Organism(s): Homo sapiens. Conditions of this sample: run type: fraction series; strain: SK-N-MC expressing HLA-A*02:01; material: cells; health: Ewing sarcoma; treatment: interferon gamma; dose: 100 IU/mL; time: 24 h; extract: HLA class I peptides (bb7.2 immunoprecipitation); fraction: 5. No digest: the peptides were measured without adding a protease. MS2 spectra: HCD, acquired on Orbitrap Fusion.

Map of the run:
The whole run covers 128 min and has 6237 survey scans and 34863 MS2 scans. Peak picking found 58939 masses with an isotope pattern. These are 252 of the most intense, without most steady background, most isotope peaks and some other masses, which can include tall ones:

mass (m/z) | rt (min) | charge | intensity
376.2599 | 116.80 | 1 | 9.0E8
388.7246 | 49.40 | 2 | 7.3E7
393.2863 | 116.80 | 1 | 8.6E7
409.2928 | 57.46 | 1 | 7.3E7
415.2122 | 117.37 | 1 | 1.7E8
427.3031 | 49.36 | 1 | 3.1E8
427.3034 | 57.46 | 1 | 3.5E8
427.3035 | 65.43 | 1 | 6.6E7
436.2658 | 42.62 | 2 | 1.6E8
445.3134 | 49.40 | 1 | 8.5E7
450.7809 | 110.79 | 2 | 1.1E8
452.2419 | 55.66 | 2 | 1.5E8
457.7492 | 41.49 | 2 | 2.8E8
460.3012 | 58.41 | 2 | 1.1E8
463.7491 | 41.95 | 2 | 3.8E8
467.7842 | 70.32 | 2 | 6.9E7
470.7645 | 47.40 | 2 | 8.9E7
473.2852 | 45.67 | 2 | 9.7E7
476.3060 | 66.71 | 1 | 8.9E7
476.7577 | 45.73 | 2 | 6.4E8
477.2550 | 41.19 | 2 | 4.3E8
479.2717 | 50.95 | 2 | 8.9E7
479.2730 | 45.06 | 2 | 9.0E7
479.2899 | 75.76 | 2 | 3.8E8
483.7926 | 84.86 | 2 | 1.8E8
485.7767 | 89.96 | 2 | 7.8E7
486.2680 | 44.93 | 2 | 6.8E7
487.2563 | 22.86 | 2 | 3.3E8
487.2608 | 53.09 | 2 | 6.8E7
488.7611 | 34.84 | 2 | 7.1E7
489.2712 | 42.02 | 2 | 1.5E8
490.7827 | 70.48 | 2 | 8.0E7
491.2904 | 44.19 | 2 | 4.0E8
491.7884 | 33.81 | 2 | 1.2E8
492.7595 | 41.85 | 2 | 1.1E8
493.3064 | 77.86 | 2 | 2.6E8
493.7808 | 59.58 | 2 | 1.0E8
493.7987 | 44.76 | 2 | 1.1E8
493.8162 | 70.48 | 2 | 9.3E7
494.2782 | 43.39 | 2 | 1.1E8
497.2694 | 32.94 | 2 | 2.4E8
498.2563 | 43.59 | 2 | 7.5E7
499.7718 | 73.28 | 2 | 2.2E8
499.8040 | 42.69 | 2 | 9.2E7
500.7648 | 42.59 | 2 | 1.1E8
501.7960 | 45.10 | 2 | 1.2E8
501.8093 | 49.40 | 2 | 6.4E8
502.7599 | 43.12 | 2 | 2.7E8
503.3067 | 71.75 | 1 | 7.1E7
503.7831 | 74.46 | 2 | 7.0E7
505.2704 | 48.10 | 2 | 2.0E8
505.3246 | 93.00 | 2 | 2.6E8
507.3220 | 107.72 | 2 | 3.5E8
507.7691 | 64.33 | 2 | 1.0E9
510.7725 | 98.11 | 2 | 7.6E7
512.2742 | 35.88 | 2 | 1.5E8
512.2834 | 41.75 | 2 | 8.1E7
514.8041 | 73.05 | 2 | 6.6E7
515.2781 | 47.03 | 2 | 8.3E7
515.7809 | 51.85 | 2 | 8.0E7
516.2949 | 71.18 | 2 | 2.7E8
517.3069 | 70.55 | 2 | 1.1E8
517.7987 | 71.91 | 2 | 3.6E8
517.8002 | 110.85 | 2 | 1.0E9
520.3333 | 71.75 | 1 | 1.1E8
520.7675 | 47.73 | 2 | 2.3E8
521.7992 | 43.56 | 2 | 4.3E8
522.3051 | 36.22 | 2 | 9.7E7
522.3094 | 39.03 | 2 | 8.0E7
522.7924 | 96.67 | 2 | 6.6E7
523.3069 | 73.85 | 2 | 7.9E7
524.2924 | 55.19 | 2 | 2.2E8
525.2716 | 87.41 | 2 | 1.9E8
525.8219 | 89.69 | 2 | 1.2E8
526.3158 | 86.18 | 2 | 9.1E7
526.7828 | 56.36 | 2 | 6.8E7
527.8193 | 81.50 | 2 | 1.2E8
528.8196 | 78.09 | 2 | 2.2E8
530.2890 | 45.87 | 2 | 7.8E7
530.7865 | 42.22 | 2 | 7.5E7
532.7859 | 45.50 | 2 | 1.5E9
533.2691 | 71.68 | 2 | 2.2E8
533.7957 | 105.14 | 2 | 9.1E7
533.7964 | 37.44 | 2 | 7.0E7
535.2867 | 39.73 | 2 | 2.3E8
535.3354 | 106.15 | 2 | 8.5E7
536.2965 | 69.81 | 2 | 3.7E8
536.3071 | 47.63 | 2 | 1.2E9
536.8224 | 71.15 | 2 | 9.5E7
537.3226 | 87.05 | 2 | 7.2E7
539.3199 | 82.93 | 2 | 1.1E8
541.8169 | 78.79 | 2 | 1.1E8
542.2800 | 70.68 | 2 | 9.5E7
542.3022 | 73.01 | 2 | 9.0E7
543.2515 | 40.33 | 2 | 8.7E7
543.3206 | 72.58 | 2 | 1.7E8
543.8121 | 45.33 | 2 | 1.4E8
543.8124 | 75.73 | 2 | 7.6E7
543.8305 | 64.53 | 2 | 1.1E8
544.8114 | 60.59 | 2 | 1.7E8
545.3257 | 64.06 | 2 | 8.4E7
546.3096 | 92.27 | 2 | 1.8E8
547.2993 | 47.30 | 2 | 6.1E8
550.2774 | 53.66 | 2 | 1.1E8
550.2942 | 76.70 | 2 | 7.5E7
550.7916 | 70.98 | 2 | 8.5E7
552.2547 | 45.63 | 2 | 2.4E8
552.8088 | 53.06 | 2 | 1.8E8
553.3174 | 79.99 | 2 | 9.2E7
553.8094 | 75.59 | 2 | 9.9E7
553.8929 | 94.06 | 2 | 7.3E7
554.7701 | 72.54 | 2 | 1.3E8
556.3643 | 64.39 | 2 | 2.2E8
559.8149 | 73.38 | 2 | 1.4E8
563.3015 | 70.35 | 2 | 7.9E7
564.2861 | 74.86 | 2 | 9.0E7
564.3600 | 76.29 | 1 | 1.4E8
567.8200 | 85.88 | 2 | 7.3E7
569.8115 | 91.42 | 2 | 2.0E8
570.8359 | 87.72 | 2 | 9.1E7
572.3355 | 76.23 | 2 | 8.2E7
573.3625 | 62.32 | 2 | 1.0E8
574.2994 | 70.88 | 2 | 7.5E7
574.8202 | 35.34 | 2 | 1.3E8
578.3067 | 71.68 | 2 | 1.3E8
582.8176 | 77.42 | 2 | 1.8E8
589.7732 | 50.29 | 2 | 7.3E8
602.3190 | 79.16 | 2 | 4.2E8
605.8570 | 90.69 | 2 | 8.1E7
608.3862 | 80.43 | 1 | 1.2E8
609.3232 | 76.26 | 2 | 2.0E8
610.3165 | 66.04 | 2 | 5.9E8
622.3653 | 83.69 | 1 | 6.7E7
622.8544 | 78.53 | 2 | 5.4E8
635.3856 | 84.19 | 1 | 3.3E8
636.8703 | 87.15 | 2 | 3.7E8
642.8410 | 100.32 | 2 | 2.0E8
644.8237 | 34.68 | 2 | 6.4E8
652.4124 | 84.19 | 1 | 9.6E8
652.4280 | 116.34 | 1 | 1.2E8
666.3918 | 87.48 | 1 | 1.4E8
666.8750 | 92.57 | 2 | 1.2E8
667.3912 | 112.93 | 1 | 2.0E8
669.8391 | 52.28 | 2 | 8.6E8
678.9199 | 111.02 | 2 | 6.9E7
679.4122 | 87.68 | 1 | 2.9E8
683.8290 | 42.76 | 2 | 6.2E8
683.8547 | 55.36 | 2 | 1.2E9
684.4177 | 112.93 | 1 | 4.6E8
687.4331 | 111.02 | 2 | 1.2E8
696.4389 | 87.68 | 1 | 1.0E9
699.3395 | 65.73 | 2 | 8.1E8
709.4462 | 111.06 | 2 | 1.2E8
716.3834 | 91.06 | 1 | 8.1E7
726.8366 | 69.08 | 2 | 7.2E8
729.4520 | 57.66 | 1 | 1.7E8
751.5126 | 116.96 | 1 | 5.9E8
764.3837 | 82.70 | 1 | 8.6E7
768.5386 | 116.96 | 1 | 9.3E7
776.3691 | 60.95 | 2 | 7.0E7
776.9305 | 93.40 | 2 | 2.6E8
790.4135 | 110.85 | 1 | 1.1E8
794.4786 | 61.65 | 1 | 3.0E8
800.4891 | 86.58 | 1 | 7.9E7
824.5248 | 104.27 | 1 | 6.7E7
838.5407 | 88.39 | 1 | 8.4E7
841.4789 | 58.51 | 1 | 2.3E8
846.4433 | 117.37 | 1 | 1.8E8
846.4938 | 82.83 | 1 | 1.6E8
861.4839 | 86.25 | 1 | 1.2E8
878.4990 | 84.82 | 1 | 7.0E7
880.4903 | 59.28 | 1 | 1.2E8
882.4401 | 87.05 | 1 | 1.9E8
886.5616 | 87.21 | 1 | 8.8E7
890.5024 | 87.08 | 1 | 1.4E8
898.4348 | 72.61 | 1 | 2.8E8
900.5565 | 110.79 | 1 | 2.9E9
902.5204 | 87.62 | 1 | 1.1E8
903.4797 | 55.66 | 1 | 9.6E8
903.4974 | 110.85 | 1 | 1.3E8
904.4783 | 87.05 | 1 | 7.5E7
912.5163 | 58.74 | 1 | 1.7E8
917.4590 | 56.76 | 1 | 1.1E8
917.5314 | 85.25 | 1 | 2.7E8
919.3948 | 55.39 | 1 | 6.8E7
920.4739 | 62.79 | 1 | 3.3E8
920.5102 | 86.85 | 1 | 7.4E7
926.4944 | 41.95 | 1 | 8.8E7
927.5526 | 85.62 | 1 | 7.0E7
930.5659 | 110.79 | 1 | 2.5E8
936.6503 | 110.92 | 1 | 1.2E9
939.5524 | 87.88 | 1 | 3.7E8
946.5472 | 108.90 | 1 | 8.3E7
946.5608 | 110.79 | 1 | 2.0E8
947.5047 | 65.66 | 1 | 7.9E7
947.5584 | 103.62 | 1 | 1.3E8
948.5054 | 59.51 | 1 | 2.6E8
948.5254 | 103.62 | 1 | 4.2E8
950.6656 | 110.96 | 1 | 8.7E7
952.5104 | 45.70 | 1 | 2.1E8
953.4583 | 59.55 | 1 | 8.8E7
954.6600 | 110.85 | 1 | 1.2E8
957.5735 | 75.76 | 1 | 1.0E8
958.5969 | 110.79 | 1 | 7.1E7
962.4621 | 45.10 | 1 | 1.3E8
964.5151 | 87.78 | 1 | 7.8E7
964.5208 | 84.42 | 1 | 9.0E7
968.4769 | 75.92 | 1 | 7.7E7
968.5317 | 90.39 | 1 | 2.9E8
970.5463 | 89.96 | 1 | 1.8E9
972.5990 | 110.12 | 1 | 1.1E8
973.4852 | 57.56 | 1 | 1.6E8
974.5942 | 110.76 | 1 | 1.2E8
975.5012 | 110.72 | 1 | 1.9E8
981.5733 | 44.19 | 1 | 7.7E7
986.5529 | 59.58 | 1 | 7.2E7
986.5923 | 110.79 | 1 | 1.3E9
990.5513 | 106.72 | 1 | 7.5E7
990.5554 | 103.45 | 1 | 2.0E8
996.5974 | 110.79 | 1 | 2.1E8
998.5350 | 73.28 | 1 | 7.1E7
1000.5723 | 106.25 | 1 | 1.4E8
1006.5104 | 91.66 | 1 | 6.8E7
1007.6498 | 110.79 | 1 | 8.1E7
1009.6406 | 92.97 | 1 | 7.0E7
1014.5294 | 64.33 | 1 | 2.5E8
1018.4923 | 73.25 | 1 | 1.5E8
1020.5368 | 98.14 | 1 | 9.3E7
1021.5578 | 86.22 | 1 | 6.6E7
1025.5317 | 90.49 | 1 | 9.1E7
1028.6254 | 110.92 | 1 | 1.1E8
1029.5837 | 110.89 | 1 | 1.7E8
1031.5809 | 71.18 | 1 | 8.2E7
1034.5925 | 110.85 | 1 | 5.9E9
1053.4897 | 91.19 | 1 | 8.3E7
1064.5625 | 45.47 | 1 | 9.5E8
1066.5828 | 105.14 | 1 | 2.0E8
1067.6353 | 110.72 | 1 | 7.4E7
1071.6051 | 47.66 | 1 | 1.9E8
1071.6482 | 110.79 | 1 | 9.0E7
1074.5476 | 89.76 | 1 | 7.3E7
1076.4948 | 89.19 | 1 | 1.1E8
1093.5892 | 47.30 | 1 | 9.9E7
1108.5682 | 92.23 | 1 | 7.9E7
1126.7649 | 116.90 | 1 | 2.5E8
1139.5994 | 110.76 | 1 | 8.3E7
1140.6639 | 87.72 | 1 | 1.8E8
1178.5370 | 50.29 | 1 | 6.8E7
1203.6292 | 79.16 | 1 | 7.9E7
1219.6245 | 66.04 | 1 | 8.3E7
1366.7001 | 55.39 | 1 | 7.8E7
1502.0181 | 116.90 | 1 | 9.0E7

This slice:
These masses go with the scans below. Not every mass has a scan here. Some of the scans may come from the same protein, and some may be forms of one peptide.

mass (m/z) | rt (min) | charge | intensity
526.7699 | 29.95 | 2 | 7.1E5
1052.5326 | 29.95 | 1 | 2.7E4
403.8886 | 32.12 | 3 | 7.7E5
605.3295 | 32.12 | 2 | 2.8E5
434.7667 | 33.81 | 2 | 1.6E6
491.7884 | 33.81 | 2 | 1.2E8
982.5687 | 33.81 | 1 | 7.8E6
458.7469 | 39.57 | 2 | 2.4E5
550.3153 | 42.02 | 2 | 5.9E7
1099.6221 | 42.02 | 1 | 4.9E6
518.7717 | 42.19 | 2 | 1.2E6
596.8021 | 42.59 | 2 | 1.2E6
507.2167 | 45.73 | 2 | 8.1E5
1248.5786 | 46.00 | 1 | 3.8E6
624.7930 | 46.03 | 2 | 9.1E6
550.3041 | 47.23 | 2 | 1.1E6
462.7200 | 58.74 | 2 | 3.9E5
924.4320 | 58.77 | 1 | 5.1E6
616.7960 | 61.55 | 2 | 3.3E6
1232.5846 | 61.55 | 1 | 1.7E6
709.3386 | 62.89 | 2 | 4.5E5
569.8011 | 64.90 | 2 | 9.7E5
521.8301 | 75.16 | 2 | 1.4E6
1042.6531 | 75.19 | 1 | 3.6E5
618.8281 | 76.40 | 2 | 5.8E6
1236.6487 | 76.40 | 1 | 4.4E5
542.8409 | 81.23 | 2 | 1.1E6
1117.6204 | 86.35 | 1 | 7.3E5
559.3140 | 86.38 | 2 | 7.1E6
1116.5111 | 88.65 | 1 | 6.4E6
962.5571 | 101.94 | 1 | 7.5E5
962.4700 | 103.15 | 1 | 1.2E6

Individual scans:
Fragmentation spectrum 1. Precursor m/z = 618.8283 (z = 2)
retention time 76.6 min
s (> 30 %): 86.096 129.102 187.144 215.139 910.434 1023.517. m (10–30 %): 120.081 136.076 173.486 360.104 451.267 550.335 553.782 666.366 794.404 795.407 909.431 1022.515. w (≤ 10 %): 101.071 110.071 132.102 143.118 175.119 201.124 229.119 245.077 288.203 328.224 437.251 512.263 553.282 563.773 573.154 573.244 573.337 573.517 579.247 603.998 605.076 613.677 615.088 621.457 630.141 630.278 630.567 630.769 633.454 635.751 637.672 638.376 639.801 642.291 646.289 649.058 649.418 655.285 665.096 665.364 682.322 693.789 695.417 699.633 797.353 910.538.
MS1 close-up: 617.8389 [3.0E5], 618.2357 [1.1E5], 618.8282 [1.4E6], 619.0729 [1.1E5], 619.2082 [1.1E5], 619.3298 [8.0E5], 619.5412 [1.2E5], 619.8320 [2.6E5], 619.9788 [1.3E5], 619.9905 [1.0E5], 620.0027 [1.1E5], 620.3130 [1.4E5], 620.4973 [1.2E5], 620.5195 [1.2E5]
Peak identities: 132.102 [y_1], 288.203 [y_2], 451.267 [y_3], 550.335 [y_4], 665.364 [y_5], 794.404 [y_6], 909.431 [y_7], 1022.515 [y_8], 215.139 [b_2], 328.224 [b_3], 553.282 [b_9(2+)], 187.144 [a_2], 360.104 [internal-DED], 86.096 [immonium L/I], 136.076 [immonium Y]
Rank 1: TLIDEDVYRL
Certainty: 99%

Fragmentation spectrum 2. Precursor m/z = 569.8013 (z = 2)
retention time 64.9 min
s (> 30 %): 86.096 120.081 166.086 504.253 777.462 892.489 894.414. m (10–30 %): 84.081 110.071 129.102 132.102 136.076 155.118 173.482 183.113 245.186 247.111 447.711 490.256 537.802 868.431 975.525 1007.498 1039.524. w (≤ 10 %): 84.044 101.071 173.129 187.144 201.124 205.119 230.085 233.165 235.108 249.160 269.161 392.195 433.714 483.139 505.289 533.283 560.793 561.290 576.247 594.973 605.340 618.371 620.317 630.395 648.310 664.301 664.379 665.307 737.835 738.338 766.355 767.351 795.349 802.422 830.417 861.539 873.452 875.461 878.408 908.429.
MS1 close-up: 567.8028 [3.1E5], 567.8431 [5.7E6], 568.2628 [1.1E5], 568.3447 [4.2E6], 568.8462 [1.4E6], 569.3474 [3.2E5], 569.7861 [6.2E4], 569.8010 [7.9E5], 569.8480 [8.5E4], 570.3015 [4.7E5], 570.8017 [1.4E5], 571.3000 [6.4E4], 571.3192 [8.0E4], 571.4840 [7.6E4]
Peak identities: 132.102 [y_1], 245.186 [y_2], 630.395 [y_5], 777.462 [y_6], 892.489 [y_7], 1039.524 [y_8], 247.111 [b_2], 665.307 [b_5], 766.355 [b_6], 894.414 [b_7], 447.711 [b_7(2+)], 1007.498 [b_8], 504.253 [b_8(2+)], 875.461 [y_7-NH3], 975.525 [y_8-CH4SO], 183.113 [b_2-CH4SO], 830.417 [b_7-CH4SO], 537.802 [prec-CH4SO(2+)], 560.793 [prec-H2O(2+)], 561.290 [prec-NH3(2+)], 533.283 [internal-FRTQ], 84.044 [immonium Q-NH3], 86.096 [immonium L/I], 101.071 [immonium Q], 120.081 [immonium F]
Rank 1: VM[Oxidation]DFRTQLI
Certainty: 99%

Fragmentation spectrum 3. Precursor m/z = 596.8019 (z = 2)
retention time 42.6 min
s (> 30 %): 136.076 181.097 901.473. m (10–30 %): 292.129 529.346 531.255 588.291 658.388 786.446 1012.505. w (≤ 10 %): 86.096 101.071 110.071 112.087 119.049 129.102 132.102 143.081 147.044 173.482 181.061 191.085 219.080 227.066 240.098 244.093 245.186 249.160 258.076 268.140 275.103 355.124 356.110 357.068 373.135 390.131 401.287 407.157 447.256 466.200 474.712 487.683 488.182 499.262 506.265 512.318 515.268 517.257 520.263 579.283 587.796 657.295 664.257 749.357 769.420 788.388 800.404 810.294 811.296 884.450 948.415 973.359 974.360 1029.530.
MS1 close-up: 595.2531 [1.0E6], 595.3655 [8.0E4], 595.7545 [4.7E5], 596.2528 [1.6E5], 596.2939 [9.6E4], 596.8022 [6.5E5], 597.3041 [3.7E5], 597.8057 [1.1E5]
Peak identities: 132.102 [y_1], 245.186 [y_2], 401.287 [y_3], 529.346 [y_4], 658.388 [y_5], 786.446 [y_6], 901.473 [y_7], 1029.530 [y_8], 515.268 [y_8(2+)], 292.129 [b_2], 407.157 [b_3], 664.257 [b_5], 948.415 [b_7], 474.712 [b_7(2+)], 531.255 [b_8(2+)], 512.318 [y_4-NH3], 769.420 [y_6-NH3], 884.450 [y_7-NH3], 1012.505 [y_8-NH3], 506.265 [y_8-H2O(2+)], 275.103 [b_2-NH3], 390.131 [b_3-NH3], 466.200 [b_7-NH3(2+)], 587.796 [prec-H2O(2+)], 588.291 [prec-NH3(2+)], 244.093 [internal-QD], 355.124 [internal-DQE-H2O], 373.135 [internal-DQE], 86.096 [immonium L/I], 101.071 [immonium Q], 112.087 [immonium R-NH3], 136.076 [immonium Y]
Rank 1: YQDQEQRIL
Certainty: 99%

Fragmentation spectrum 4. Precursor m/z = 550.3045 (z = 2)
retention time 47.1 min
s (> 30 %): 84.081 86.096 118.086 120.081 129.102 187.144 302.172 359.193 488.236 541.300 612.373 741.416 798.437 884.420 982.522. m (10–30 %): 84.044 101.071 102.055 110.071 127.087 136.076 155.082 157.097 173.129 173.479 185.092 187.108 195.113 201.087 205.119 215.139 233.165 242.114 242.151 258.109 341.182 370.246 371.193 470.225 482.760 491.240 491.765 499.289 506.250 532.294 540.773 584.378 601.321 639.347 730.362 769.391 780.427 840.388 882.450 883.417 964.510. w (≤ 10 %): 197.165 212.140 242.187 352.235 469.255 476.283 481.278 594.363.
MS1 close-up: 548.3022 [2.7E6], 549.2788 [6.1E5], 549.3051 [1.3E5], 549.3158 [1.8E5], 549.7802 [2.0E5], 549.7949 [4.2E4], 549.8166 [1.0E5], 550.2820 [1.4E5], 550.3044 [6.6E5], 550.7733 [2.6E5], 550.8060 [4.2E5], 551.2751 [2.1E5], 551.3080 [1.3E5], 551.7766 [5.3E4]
Peak identities: 118.086 [y_1], 205.119 [y_2], 302.172 [y_3], 359.193 [y_4], 488.236 [y_5], 601.321 [y_6], 730.362 [y_7], 242.187 [b_2], 370.246 [b_3], 499.289 [b_4], 612.373 [b_5], 741.416 [b_6], 798.437 [b_7], 982.522 [b_9], 491.765 [b_9(2+)], 187.108 [y_2-H2O], 341.182 [y_4-H2O], 470.225 [y_5-H2O], 352.235 [b_3-H2O], 481.278 [b_4-H2O], 594.363 [b_5-H2O], 780.427 [b_7-H2O], 964.510 [b_9-H2O], 482.760 [b_9-H2O(2+)], 584.378 [a_5], 541.300 [prec-H2O(2+)], 127.087 [internal-GP-CO], 155.082 [internal-GP], 157.097 [internal-PS-CO], 185.092 [internal-PS], 242.114 [internal-GPS], 242.151 [internal-LQ], 258.109 [internal-QE], 371.193 [internal-LQE], 84.044 [immonium E-H2O], 84.081 [immonium K-NH3], 86.096 [immonium L/I], 101.071 [immonium Q], 102.055 [immonium E]
Rank 1: KLQEIEGPSV
Certainty: 99%

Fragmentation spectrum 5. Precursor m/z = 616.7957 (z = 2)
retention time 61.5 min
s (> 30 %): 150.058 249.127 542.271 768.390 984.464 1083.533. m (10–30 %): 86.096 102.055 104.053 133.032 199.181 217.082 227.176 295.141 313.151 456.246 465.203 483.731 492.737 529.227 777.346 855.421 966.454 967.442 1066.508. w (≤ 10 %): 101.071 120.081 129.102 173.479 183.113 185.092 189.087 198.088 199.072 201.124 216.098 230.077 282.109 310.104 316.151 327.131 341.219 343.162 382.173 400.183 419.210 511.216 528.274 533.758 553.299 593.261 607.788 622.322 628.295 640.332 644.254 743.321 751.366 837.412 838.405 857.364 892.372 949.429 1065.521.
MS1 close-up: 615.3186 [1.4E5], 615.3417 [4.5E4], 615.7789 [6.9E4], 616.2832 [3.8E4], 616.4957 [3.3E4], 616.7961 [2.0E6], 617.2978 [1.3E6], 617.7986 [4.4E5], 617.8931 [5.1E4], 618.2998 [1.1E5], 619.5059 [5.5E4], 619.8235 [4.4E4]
Peak identities: 150.058 [y_1], 249.127 [y_2], 465.203 [y_4], 593.261 [y_5], 777.346 [y_7], 892.372 [y_8], 227.176 [b_2], 341.219 [b_3], 456.246 [b_4], 553.299 [b_5], 640.332 [b_6], 768.390 [b_7], 855.421 [b_8], 984.464 [b_9], 1083.533 [b_10], 622.322 [b_6-H2O], 751.366 [b_7-NH3], 837.412 [b_8-H2O], 966.454 [b_9-H2O], 967.442 [b_9-NH3], 1065.521 [b_10-H2O], 1066.508 [b_10-NH3], 199.181 [a_2], 607.788 [prec-H2O(2+)], 185.092 [internal-PS], 189.087 [internal-SE-CO], 198.088 [internal-SQ-H2O], 199.072 [internal-SE-H2O], 216.098 [internal-SQ], 217.082 [internal-SE], 230.077 [internal-ND], 295.141 [internal-PSQ-H2O], 313.151 [internal-PSQ], 316.151 [internal-SEV], 327.131 [internal-NDP], 343.162 [internal-LND], 400.183 [internal-PSQS], 529.227 [internal-PSQSE], 628.295 [internal-PSQSEV], 86.096 [immonium L/I], 101.071 [immonium Q], 102.055 [immonium E], 104.053 [immonium M]
Rank 1: ILNDPSQSEVM
Certainty: 99%

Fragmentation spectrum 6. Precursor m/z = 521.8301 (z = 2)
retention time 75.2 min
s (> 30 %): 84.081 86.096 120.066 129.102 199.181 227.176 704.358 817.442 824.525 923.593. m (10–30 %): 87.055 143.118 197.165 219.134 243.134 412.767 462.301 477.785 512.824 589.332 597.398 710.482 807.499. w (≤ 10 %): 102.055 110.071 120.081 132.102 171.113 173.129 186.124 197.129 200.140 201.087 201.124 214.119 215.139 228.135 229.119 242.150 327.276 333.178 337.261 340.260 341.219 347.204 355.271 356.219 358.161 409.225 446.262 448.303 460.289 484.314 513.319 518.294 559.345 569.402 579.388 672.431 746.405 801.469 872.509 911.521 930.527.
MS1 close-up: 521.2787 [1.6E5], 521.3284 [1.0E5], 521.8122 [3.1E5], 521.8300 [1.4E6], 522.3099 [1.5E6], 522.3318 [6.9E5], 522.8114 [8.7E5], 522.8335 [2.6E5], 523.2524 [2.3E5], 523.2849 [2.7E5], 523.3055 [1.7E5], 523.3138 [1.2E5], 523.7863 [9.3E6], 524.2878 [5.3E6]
Peak identities: 120.066 [y_1], 219.134 [y_2], 333.178 [y_3], 446.262 [y_4], 559.345 [y_5], 801.469 [y_7], 355.271 [b_3], 484.314 [b_4], 597.398 [b_5], 710.482 [b_6], 824.525 [b_7], 412.767 [b_7(2+)], 923.593 [b_8], 462.301 [b_8(2+)], 102.055 [y_1-H2O], 201.124 [y_2-H2O], 337.261 [b_3-H2O], 579.388 [b_5-H2O], 807.499 [b_7-NH3], 327.276 [a_3], 569.402 [a_5], 512.824 [prec-H2O(2+)], 513.319 [prec-NH3(2+)], 186.124 [internal-NV-CO], 200.140 [internal-LN-CO], 214.119 [internal-NV], 215.139 [internal-IE-CO], 228.135 [internal-LN], 243.134 [internal-IE], 341.219 [internal-LLN], 356.219 [internal-IIE], 84.081 [immonium K-NH3], 86.096 [immonium L/I], 87.055 [immonium N]
Rank 1: KIIELLNVT
Certainty: 99%
Likely co-fragmented peptide: LLLDEITRA, 2+, precursor 522.31. Ions: 227.176 [b_2], 340.260 [b_3], 347.204 [y_3], 460.289 [y_4], 589.332 [y_5], 704.358 [y_6], 817.442 [y_7], 930.527 [y_8]

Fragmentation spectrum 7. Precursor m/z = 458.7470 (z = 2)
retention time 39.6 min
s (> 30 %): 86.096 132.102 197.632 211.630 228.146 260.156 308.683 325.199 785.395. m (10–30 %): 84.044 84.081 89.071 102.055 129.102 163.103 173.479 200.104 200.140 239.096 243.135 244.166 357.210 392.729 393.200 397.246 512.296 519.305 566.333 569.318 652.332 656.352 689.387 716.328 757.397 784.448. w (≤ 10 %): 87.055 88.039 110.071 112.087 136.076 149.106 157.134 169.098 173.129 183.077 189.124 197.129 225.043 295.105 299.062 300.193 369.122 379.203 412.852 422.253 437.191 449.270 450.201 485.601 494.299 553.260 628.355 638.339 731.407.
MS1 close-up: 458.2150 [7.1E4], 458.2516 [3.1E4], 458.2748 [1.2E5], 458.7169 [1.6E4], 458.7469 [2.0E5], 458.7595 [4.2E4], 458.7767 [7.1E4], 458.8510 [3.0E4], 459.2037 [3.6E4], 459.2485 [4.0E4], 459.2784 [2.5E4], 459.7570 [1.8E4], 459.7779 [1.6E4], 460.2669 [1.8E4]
Peak identities: 132.102 [y_1], 731.407 [y_7], 512.296 [b_5], 569.318 [b_6], 656.352 [b_7], 785.395 [b_8], 393.200 [b_8(2+)], 243.135 [y_2-H2O], 638.339 [b_7-H2O], 87.055 [a_1], 628.355 [a_7], 757.397 [a_8], 84.044 [immonium E-H2O], 86.096 [immonium L/I], 102.055 [immonium E], 112.087 [immonium R-NH3]
Rank 1: NARGLGSEL
Certainty: 99%

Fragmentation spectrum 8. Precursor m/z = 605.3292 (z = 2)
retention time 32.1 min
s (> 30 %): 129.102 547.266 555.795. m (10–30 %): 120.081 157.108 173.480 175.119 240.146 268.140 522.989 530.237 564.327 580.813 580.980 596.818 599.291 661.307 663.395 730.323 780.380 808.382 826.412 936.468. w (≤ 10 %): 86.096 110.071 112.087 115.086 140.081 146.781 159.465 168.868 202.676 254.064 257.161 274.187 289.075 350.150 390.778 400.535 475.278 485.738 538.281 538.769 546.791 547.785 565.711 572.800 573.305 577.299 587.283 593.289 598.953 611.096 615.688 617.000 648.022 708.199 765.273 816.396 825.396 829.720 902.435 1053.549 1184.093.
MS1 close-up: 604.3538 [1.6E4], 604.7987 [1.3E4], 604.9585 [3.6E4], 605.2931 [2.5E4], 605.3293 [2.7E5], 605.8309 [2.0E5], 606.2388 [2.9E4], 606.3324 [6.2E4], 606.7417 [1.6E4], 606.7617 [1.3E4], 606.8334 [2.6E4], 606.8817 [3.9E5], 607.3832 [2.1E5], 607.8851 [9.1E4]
Peak identities: 274.187 [y_2], 663.395 [y_5], 1053.549 [y_8], 547.266 [b_4], 661.307 [b_5], 808.382 [b_6], 936.468 [b_7], 546.791 [b_8(2+)], 257.161 [y_2-NH3], 268.140 [b_2-NH3], 530.237 [b_4-NH3], 538.281 [b_8-NH3(2+)], 780.380 [a_6], 596.818 [prec-NH3(2+)], 112.087 [immonium R-NH3], 120.081 [immonium F]
Rank 1: RQFDNFKRV
Certainty: 99%

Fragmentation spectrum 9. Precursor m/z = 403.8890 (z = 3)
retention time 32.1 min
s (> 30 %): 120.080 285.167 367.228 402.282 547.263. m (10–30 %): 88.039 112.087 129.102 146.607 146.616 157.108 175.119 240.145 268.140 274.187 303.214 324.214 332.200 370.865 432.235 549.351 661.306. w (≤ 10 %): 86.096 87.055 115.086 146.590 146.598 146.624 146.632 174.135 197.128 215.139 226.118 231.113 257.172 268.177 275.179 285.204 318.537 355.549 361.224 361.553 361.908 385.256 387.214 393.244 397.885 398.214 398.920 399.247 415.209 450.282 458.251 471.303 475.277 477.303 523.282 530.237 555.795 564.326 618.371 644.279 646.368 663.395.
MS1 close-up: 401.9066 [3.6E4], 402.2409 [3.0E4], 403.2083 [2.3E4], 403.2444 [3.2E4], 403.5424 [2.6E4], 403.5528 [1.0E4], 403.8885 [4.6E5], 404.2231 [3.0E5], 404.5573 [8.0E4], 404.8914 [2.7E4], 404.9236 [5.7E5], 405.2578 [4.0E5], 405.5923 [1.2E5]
Same neutral mass as scan 8, at another charge and at about the same time. The peaks in common include scan 8's b_4, b_5, y_2 and y_5.
Peak identities: 274.187 [y_2], 402.282 [y_3], 549.351 [y_4], 275.179 [y_4(2+)], 663.395 [y_5], 332.200 [y_5(2+)], 285.167 [b_2], 432.235 [b_3], 547.263 [b_4], 661.306 [b_5], 385.256 [y_3-NH3], 646.368 [y_5-NH3], 268.140 [b_2-NH3], 415.209 [b_3-NH3], 530.237 [b_4-NH3], 644.279 [b_5-NH3], 257.172 [a_2], 397.885 [prec-H2O(3+)], 398.214 [prec-NH3(3+)], 285.204 [internal-KR], 87.055 [immonium N], 88.039 [immonium D], 112.087 [immonium R-NH3], 120.080 [immonium F]
Rank 1: RQFDNFKRV
Certainty: 99%

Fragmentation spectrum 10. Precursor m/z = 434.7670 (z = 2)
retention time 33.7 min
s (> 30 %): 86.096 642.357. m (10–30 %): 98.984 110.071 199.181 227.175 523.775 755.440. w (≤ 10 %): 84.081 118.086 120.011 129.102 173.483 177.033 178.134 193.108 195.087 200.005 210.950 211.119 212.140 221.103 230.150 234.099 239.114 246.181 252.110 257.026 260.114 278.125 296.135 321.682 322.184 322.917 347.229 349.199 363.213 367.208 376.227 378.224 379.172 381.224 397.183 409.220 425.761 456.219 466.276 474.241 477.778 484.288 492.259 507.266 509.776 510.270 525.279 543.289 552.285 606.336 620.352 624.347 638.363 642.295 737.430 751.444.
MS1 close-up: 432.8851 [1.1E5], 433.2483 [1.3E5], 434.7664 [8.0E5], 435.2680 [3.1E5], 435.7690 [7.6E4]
Peak identities: 118.086 [y_1], 246.181 [y_2], 347.229 [y_3], 484.288 [y_4], 642.357 [y_6], 321.682 [y_6(2+)], 755.440 [y_7], 378.224 [y_7(2+)], 227.175 [b_2], 751.444 [b_7], 376.227 [b_7(2+)], 466.276 [y_4-H2O], 624.347 [y_6-H2O], 737.430 [y_7-H2O], 199.181 [a_2], 425.761 [prec-H2O(2+)], 211.119 [internal-TH-CO], 212.140 [internal-TK-H2O], 221.103 [internal-TH-H2O], 230.150 [internal-TK], 239.114 [internal-TH], 278.125 [internal-GTH-H2O], 296.135 [internal-GTH], 349.199 [internal-HTK-H2O], 367.208 [internal-HTK], 397.183 [internal-GTHT], 409.220 [internal-LGTH], 84.081 [immonium K-NH3], 86.096 [immonium L/I], 110.071 [immonium H]
Rank 1: ILGTHTKV
Certainty: 99%

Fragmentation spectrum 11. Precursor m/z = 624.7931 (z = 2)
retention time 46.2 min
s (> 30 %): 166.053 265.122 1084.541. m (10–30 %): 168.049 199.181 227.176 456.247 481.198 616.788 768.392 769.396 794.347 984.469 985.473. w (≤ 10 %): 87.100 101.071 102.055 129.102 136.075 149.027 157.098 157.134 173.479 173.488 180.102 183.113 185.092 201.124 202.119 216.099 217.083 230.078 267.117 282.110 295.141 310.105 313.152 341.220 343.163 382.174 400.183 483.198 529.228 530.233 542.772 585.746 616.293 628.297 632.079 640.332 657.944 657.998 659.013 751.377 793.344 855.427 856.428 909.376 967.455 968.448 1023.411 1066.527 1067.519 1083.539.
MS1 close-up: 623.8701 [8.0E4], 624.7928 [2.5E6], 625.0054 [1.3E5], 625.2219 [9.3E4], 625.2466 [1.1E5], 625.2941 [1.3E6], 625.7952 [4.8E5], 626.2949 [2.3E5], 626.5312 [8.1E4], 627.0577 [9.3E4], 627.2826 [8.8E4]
Against scan 5, the neutral mass is about 15.99 Da heavier. Shared peaks include scan 5's b_2, b_3, b_4, b_6, b_7, b_8, b_9 and b_10. Shifted by that mass: that scan's y_1 to 166.053, y_2 to 265.122, y_4 to 481.198, y_7 to 793.344.
Peak identities: 166.053 [y_1], 265.122 [y_2], 481.198 [y_4], 793.344 [y_7], 227.176 [b_2], 341.220 [b_3], 456.247 [b_4], 640.332 [b_6], 768.392 [b_7], 855.427 [b_8], 984.469 [b_9], 1083.539 [b_10], 201.124 [y_2-CH4SO], 199.181 [a_2], 157.098 [internal-PS-CO], 185.092 [internal-PS], 216.099 [internal-SQ], 217.083 [internal-SE], 230.078 [internal-ND], 295.141 [internal-PSQ-H2O], 313.152 [internal-PSQ], 343.163 [internal-LND], 400.183 [internal-PSQS], 529.228 [internal-PSQSE], 628.297 [internal-PSQSEV], 101.071 [immonium Q], 102.055 [immonium E]
Rank 1: ILNDPSQSEVM[Oxidation]
Certainty: 99%

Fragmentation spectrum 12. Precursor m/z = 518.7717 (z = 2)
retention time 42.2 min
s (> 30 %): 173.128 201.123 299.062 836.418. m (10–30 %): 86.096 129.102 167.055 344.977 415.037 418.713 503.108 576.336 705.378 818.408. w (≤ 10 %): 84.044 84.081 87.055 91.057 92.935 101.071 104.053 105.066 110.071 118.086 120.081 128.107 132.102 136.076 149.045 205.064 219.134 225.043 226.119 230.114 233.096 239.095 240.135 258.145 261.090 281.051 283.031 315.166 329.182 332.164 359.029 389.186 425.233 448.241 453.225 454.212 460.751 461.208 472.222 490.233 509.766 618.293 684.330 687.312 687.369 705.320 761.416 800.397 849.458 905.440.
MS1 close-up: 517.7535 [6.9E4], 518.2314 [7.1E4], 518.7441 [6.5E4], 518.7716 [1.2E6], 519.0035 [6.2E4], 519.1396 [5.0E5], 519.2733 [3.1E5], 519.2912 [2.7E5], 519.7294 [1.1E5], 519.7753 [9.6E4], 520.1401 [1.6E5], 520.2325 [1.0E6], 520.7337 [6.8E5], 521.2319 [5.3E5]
Peak identities: 132.102 [y_1], 219.134 [y_2], 448.241 [y_4], 576.336 [y_5], 705.378 [y_6], 836.418 [y_7], 418.713 [y_7(2+)], 201.123 [b_2], 332.164 [b_3], 461.208 [b_4], 818.408 [b_7], 905.440 [b_8], 453.225 [b_8(2+)], 329.182 [y_3-H2O], 687.369 [y_6-H2O], 800.397 [b_7-H2O], 173.128 [a_2], 509.766 [prec-H2O(2+)], 230.114 [internal-TQ], 233.096 [internal-ME-CO], 240.135 [internal-EK-H2O], 258.145 [internal-EK], 261.090 [internal-ME], 389.186 [internal-MEK], 490.233 [internal-MEKT], 84.044 [immonium E-H2O], 84.081 [immonium K-NH3], 86.096 [immonium L/I], 101.071 [immonium Q], 104.053 [immonium M]
Rank 1: SIMEKTQSL
Certainty: 99%

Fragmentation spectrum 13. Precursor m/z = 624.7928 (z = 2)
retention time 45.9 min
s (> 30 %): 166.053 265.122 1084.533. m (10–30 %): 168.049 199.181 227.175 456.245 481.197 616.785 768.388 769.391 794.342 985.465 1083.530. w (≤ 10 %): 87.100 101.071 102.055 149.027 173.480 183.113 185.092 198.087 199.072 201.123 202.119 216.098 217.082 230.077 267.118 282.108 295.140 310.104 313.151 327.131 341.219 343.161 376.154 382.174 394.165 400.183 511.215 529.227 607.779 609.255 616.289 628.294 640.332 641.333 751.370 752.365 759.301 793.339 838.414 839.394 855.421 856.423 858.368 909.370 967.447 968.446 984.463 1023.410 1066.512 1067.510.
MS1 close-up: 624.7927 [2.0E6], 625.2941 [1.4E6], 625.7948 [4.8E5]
Same precursor as scan 11 and at about the same time. Shared peaks include scan 11's b_7, b_8, b_9, b_10, y_1, y_2, y_4 and y_7.
Peak identities: 166.053 [y_1], 265.122 [y_2], 394.165 [y_3], 481.197 [y_4], 609.255 [y_5], 793.339 [y_7], 227.175 [b_2], 341.219 [b_3], 456.245 [b_4], 640.332 [b_6], 768.388 [b_7], 855.421 [b_8], 984.463 [b_9], 1083.530 [b_10], 201.123 [y_2-CH4SO], 376.154 [y_3-H2O], 1066.512 [b_10-NH3], 199.181 [a_2], 185.092 [internal-PS], 198.087 [internal-SQ-H2O], 199.072 [internal-SE-H2O], 216.098 [internal-SQ], 217.082 [internal-SE], 230.077 [internal-ND], 295.140 [internal-PSQ-H2O], 313.151 [internal-PSQ], 327.131 [internal-NDP], 343.161 [internal-LND], 400.183 [internal-PSQS], 529.227 [internal-PSQSE], 628.294 [internal-PSQSEV], 101.071 [immonium Q], 102.055 [immonium E]
Rank 1: ILNDPSQSEVM[Oxidation]
Certainty: 99%

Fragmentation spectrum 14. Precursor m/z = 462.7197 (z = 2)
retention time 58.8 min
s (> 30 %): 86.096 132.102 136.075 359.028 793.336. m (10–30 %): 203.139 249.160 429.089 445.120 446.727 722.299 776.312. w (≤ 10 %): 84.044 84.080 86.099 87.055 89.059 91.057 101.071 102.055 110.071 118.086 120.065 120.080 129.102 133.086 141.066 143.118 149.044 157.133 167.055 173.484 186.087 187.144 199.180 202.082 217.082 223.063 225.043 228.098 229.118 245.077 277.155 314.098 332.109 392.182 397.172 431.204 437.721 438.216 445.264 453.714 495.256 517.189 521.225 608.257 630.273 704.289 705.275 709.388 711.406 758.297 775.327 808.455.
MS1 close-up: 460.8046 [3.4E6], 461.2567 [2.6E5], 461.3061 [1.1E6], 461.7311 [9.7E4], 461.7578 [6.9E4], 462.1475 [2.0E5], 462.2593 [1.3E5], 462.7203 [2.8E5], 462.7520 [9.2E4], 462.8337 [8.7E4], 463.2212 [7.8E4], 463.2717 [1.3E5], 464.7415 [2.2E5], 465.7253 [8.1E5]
Peak identities: 132.102 [y_1], 203.139 [y_2], 277.155 [b_2], 392.182 [b_3], 521.225 [b_4], 608.257 [b_5], 722.299 [b_6], 793.336 [b_7], 630.273 [y_6-H2O], 704.289 [b_6-H2O], 705.275 [b_6-NH3], 775.327 [b_7-H2O], 776.312 [b_7-NH3], 249.160 [a_2], 453.714 [prec-H2O(2+)], 186.087 [internal-NA], 202.082 [internal-SN], 217.082 [internal-ES], 229.118 [internal-LD], 245.077 [internal-DE], 314.098 [internal-DES-H2O], 332.109 [internal-DES], 84.044 [immonium E-H2O], 86.096 [immonium L/I], 87.055 [immonium N], 102.055 [immonium E], 136.075 [immonium Y]
Rank 1: YLDESNAL
Certainty: 95%

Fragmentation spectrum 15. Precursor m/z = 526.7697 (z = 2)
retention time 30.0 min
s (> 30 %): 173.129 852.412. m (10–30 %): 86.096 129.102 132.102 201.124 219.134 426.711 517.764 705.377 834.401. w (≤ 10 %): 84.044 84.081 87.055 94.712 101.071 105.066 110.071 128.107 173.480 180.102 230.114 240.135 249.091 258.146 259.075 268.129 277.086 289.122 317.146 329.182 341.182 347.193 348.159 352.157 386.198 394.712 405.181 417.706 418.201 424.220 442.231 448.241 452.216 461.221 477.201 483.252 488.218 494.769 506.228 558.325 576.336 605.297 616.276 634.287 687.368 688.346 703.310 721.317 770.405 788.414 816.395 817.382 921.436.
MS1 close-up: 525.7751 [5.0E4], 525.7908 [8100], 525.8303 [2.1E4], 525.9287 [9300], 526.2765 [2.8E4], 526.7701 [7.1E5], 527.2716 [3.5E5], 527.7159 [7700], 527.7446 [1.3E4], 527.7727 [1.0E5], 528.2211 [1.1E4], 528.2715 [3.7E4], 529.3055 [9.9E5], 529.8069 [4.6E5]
Against scan 12, this peptide measures about 16.00 Da heavier. Shared peaks include scan 12's b_2, y_1, y_2, y_4, y_5 and y_6. Shifted by that mass, divided by the ion's charge: scan 12's b_3 to 348.159, b_4 to 477.201, b_7 to 834.401, b_8 to 921.436, b_8(2+) to 461.221.
Peak identities: 132.102 [y_1], 219.134 [y_2], 347.193 [y_3], 448.241 [y_4], 576.336 [y_5], 705.377 [y_6], 852.412 [y_7], 426.711 [y_7(2+)], 483.252 [y_8(2+)], 201.124 [b_2], 348.159 [b_3], 477.201 [b_4], 605.297 [b_5], 834.401 [b_7], 417.706 [b_7(2+)], 921.436 [b_8], 461.221 [b_8(2+)], 329.182 [y_3-H2O], 558.325 [y_5-H2O], 687.368 [y_6-H2O], 788.414 [y_7-CH4SO], 394.712 [y_7-CH4SO(2+)], 418.201 [y_7-NH3(2+)], 770.405 [b_7-CH4SO], 816.395 [b_7-H2O], 817.382 [b_7-NH3], 452.216 [b_8-H2O(2+)], 173.129 [a_2], 494.769 [prec-CH4SO(2+)], 517.764 [prec-H2O(2+)], 230.114 [internal-TQ], 240.135 [internal-EK-H2O], 249.091 [internal-M[Oxidation]E-CO], 258.146 [internal-EK], 259.075 [internal-M[Oxidation]E-H2O], 277.086 [internal-M[Oxidation]E], 317.146 [internal-TQS], 405.181 [internal-M[Oxidation]EK], 506.228 [internal-M[Oxidation]EKT], 84.044 [immonium E-H2O], 84.081 [immonium K-NH3], 86.096 [immonium L/I], 101.071 [immonium Q]
Rank 1: SIM[Oxidation]EKTQSL
Certainty: 99%

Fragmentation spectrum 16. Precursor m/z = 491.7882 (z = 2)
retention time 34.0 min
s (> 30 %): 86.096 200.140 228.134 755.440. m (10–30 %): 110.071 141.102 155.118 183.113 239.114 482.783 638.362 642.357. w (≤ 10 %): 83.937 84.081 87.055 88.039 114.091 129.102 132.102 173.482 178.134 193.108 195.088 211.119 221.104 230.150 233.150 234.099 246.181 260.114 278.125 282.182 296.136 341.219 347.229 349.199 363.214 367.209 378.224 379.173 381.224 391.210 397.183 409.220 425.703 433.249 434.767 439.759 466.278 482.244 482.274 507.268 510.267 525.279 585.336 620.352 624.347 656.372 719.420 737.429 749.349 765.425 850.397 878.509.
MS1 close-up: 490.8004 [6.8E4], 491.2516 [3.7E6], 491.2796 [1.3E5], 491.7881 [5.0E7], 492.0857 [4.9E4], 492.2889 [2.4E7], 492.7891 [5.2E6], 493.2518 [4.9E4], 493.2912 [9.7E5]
Against scan 10, the neutral mass is about 114.04 Da heavier. Recurring here: scan 10's y_2, y_3, y_6, y_7 and y_7(2+). Shifted by that mass, divided by the ion's charge: that scan's b_2 to 341.219 (b_3 here), b_7(2+) to 433.249 (b_8(2+) here).
Peak identities: 246.181 [y_2], 347.229 [y_3], 585.336 [y_5], 642.357 [y_6], 755.440 [y_7], 378.224 [y_7(2+)], 434.767 [y_8(2+)], 228.134 [b_2], 341.219 [b_3], 433.249 [b_8(2+)], 466.278 [y_4-H2O], 624.347 [y_6-H2O], 737.429 [y_7-H2O], 87.055 [a_1], 200.140 [a_2], 482.783 [prec-H2O(2+)], 211.119 [internal-TH-CO], 221.104 [internal-TH-H2O], 230.150 [internal-TK], 239.114 [internal-TH], 278.125 [internal-GTH-H2O], 296.136 [internal-GTH], 349.199 [internal-HTK-H2O], 367.209 [internal-HTK], 397.183 [internal-GTHT], 409.220 [internal-LGTH], 84.081 [immonium K-NH3], 86.096 [immonium L/I], 110.071 [immonium H]
Rank 1: NILGTHTKV
Certainty: 99%

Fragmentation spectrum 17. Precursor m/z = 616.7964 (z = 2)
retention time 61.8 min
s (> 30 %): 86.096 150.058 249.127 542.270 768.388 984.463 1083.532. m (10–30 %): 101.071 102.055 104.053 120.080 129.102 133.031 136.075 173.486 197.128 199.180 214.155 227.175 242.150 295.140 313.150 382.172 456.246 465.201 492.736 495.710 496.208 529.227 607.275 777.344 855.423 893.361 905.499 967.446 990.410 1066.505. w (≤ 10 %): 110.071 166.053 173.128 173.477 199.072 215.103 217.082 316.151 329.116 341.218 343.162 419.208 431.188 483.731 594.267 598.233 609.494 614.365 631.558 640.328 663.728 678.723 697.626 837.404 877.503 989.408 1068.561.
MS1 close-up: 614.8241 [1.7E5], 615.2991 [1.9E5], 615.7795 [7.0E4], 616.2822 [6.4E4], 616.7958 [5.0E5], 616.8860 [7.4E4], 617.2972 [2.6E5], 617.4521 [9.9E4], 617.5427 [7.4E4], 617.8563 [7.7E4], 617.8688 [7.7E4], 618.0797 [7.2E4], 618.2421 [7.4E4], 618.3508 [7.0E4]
Same precursor as scan 5 and at about the same time. Recurring here: that scan's b_7, b_8, b_9, b_10, y_1, y_2, y_4 and y_7.
Peak identities: 150.058 [y_1], 249.127 [y_2], 465.201 [y_4], 777.344 [y_7], 227.175 [b_2], 341.218 [b_3], 456.246 [b_4], 640.328 [b_6], 768.388 [b_7], 855.423 [b_8], 984.463 [b_9], 1083.532 [b_10], 837.404 [b_8-H2O], 967.446 [b_9-NH3], 1066.505 [b_10-NH3], 199.180 [a_2], 199.072 [internal-SE-H2O], 217.082 [internal-SE], 295.140 [internal-PSQ-H2O], 313.150 [internal-PSQ], 316.151 [internal-SEV], 343.162 [internal-LND], 529.227 [internal-PSQSE], 86.096 [immonium L/I], 101.071 [immonium Q], 102.055 [immonium E], 104.053 [immonium M]
Rank 1: ILNDPSQSEVM
Certainty: 99%

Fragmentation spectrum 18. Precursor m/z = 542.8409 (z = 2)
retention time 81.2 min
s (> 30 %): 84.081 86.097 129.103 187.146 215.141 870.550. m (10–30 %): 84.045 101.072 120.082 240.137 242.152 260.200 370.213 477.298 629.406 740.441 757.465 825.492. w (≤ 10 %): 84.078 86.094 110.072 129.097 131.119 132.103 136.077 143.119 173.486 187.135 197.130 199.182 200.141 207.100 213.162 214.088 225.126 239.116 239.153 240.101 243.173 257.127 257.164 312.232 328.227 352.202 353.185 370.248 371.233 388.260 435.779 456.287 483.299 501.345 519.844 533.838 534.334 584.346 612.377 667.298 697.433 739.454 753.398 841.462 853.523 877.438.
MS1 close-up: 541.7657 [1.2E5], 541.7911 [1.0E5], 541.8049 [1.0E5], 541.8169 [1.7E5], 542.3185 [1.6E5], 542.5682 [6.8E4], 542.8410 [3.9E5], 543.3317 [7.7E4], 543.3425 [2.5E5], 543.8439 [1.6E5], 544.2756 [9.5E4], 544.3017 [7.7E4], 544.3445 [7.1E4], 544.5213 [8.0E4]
Peak identities: 132.103 [y_1], 260.200 [y_2], 388.260 [y_3], 501.345 [y_4], 629.406 [y_5], 757.465 [y_6], 870.550 [y_7], 435.779 [y_7(2+)], 215.141 [b_2], 328.227 [b_3], 456.287 [b_4], 584.346 [b_5], 697.433 [b_6], 825.492 [b_7], 477.298 [b_8(2+)], 243.173 [y_2-NH3], 370.248 [y_3-H2O], 371.233 [y_3-NH3], 612.377 [y_5-NH3], 740.441 [y_6-NH3], 853.523 [y_7-NH3], 197.130 [b_2-H2O], 187.146 [a_2], 533.838 [prec-H2O(2+)], 534.334 [prec-NH3(2+)], 242.152 [internal-LQ], 257.127 [internal-QQ], 257.164 [internal-QK], 370.213 [internal-LQQ], 483.299 [internal-LLQQ], 84.045 [immonium Q-NH3], 84.081 [immonium K-NH3], 86.097 [immonium L/I], 101.072 [immonium Q]
Rank 1: TLLQQLQKL
Certainty: 99%

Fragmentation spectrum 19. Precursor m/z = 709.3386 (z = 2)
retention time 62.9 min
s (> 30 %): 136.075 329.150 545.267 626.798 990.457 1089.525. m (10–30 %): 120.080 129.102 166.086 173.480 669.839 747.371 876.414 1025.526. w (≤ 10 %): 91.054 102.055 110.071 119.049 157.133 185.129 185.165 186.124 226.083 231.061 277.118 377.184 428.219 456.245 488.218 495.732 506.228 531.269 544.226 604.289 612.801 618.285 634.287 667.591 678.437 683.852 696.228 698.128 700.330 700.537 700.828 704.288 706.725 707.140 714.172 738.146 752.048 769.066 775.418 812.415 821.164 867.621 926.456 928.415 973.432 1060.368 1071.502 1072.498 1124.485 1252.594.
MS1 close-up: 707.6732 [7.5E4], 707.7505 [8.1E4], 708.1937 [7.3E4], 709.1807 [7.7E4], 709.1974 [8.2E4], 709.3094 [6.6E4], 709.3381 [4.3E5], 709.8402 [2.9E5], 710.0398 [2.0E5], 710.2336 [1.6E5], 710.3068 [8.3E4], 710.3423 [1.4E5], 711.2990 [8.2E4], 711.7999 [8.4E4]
Peak identities: 166.086 [y_1], 329.150 [y_2], 428.219 [y_3], 377.184 [b_3], 506.228 [b_4], 634.287 [b_5], 747.371 [b_6], 876.414 [b_7], 990.457 [b_8], 495.732 [b_8(2+)], 1089.525 [b_9], 545.267 [b_9(2+)], 1252.594 [b_10], 626.798 [b_10(2+)], 488.218 [b_4-H2O], 812.415 [b_7-CH4SO], 926.456 [b_8-CH4SO], 973.432 [b_8-NH3], 1025.526 [b_9-CH4SO], 1072.498 [b_9-NH3], 618.285 [b_10-NH3(2+)], 700.330 [prec-H2O(2+)], 700.828 [prec-NH3(2+)], 456.245 [internal-LENV], 102.055 [immonium E], 120.080 [immonium F], 136.075 [immonium Y]
Rank 1: KTM[Oxidation]EQLENVYF
Certainty: 99%

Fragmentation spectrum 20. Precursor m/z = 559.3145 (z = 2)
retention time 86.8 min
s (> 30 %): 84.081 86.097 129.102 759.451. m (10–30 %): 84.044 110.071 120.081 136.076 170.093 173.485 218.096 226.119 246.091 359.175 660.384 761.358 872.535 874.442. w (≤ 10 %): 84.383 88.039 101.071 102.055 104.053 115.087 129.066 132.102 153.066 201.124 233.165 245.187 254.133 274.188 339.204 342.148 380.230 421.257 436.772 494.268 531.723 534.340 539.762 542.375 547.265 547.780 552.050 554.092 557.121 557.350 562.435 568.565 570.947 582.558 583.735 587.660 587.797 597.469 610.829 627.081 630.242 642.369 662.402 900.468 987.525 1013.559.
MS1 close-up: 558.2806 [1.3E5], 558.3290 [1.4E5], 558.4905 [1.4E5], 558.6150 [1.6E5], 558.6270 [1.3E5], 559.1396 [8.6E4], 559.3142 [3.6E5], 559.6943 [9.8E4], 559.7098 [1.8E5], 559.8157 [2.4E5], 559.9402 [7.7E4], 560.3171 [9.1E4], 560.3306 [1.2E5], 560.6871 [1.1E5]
Peak identities: 274.188 [y_2], 421.257 [y_3], 534.340 [y_4], 662.402 [y_5], 759.451 [y_6], 380.230 [y_6(2+)], 872.535 [y_7], 436.772 [y_7(2+)], 246.091 [b_2], 359.175 [b_3], 342.148 [b_3-NH3], 218.096 [a_2], 226.119 [internal-PQ], 339.204 [internal-LPQ], 642.369 [internal-PQIFR], 84.044 [immonium Q-NH3], 86.097 [immonium L/I], 101.071 [immonium Q], 104.053 [immonium M], 120.081 [immonium F]
Rank 1: NMLPQIFRV
Certainty: 99%

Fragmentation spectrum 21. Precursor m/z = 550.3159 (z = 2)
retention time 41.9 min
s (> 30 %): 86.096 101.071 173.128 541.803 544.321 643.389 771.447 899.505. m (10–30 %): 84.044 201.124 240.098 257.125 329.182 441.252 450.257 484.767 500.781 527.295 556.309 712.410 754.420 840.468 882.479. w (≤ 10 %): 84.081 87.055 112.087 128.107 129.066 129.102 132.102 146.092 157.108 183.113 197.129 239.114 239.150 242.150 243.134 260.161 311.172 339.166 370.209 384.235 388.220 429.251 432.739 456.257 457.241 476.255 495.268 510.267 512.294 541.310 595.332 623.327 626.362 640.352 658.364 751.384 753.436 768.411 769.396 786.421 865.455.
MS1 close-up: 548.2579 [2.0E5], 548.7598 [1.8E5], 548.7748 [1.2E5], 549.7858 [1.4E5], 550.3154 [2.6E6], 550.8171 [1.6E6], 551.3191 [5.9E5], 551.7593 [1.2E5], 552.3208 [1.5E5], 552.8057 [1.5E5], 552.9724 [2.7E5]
Peak identities: 132.102 [y_1], 260.161 [y_2], 388.220 [y_3], 544.321 [y_4], 643.389 [y_5], 771.447 [y_6], 899.505 [y_7], 450.257 [y_7(2+)], 201.124 [b_2], 329.182 [b_3], 457.241 [b_4], 556.309 [b_5], 712.410 [b_6], 840.468 [b_7], 484.767 [b_8(2+)], 242.150 [y_2-H2O], 243.134 [y_2-NH3], 370.209 [y_3-H2O], 527.295 [y_4-NH3], 626.362 [y_5-NH3], 754.420 [y_6-NH3], 882.479 [y_7-NH3], 183.113 [b_2-H2O], 311.172 [b_3-H2O], 476.255 [b_8-NH3(2+)], 173.128 [a_2], 541.310 [prec-H2O(2+)], 541.803 [prec-NH3(2+)], 257.125 [internal-QQ], 384.235 [internal-QVR], 512.294 [internal-QQVR], 84.044 [immonium Q-NH3], 86.096 [immonium L/I], 101.071 [immonium Q], 112.087 [immonium R-NH3]
Rank 1: SLQQVRQQL
Certainty: 99%

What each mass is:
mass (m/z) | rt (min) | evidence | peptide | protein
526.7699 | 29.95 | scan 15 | SIM[Oxidation]EKTQSL | COL14A1
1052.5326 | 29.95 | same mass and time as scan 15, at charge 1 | SIM[Oxidation]EKTQSL | COL14A1
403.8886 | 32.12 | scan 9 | RQFDNFKRV | FIBP
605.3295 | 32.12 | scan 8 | RQFDNFKRV | FIBP
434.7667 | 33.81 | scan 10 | ILGTHTKV | STAT1
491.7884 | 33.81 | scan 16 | NILGTHTKV | STAT1
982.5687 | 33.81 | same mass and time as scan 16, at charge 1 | NILGTHTKV | STAT1
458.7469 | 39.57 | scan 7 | NARGLGSEL | POMP
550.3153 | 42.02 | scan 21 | SLQQVRQQL | STAT1
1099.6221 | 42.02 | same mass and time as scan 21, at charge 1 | SLQQVRQQL | STAT1
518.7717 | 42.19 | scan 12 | SIMEKTQSL | COL14A1
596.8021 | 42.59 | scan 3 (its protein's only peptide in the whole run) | YQDQEQRIL | ADAR (rests on one peptide)
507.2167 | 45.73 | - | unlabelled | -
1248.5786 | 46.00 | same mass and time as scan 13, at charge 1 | ILNDPSQSEVM[Oxidation] | POMP
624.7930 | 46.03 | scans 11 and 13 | ILNDPSQSEVM[Oxidation] | POMP
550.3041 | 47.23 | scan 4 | KLQEIEGPSV | COL14A1
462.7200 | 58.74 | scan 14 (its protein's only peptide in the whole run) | YLDESNAL | GTF2H5 (rests on one peptide)
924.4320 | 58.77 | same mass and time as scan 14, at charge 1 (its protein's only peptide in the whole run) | YLDESNAL | GTF2H5 (rests on one peptide)
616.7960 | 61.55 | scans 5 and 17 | ILNDPSQSEVM | POMP
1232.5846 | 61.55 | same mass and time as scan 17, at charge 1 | ILNDPSQSEVM | POMP
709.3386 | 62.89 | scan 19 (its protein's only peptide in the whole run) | KTM[Oxidation]EQLENVYF | EXOC6 (rests on one peptide)
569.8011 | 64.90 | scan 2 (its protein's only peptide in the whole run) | VM[Oxidation]DFRTQLI | GSTM3 (rests on one peptide)
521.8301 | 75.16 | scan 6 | KIIELLNVT | STAT1
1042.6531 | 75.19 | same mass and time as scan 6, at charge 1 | KIIELLNVT | STAT1
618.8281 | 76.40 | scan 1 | TLIDEDVYRL | FIBP
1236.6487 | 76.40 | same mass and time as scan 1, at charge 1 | TLIDEDVYRL | FIBP
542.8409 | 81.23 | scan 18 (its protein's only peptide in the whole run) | TLLQQLQKL | CREB3L1 (or a close relative) (rests on one peptide)
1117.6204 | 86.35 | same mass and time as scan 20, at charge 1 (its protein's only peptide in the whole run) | NMLPQIFRV | FERRY3 (rests on one peptide)
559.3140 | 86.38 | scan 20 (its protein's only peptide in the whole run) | NMLPQIFRV | FERRY3 (rests on one peptide)
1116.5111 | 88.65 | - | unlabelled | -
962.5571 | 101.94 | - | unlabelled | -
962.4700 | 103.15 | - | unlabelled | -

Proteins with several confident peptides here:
- Scans 1, 8 and 9: 2 peptides of Acidic fibroblast growth factor intracellular-binding protein (FIBP, O43427). These scans cover residues 13-22 and 136-144 of its 364 residues.
- Scans 4, 12 and 15: 2 peptides of Collagen alpha-1(XIV) chain (COL14A1, Q05707). These scans cover residues 990-1008 of its 1796 residues.
- Scans 5, 7, 11, 13 and 17: 2 peptides of Proteasome maturation protein (POMP, Q9Y244). These scans cover residues 2-10 and 117-127 of its 141 residues.
- Scans 6, 10, 16 and 21: 4 peptides of Signal transducer and activator of transcription 1-alpha/beta (STAT1, P42224). These scans cover residues 216-224, 269-277 and 381-389 of its 750 residues.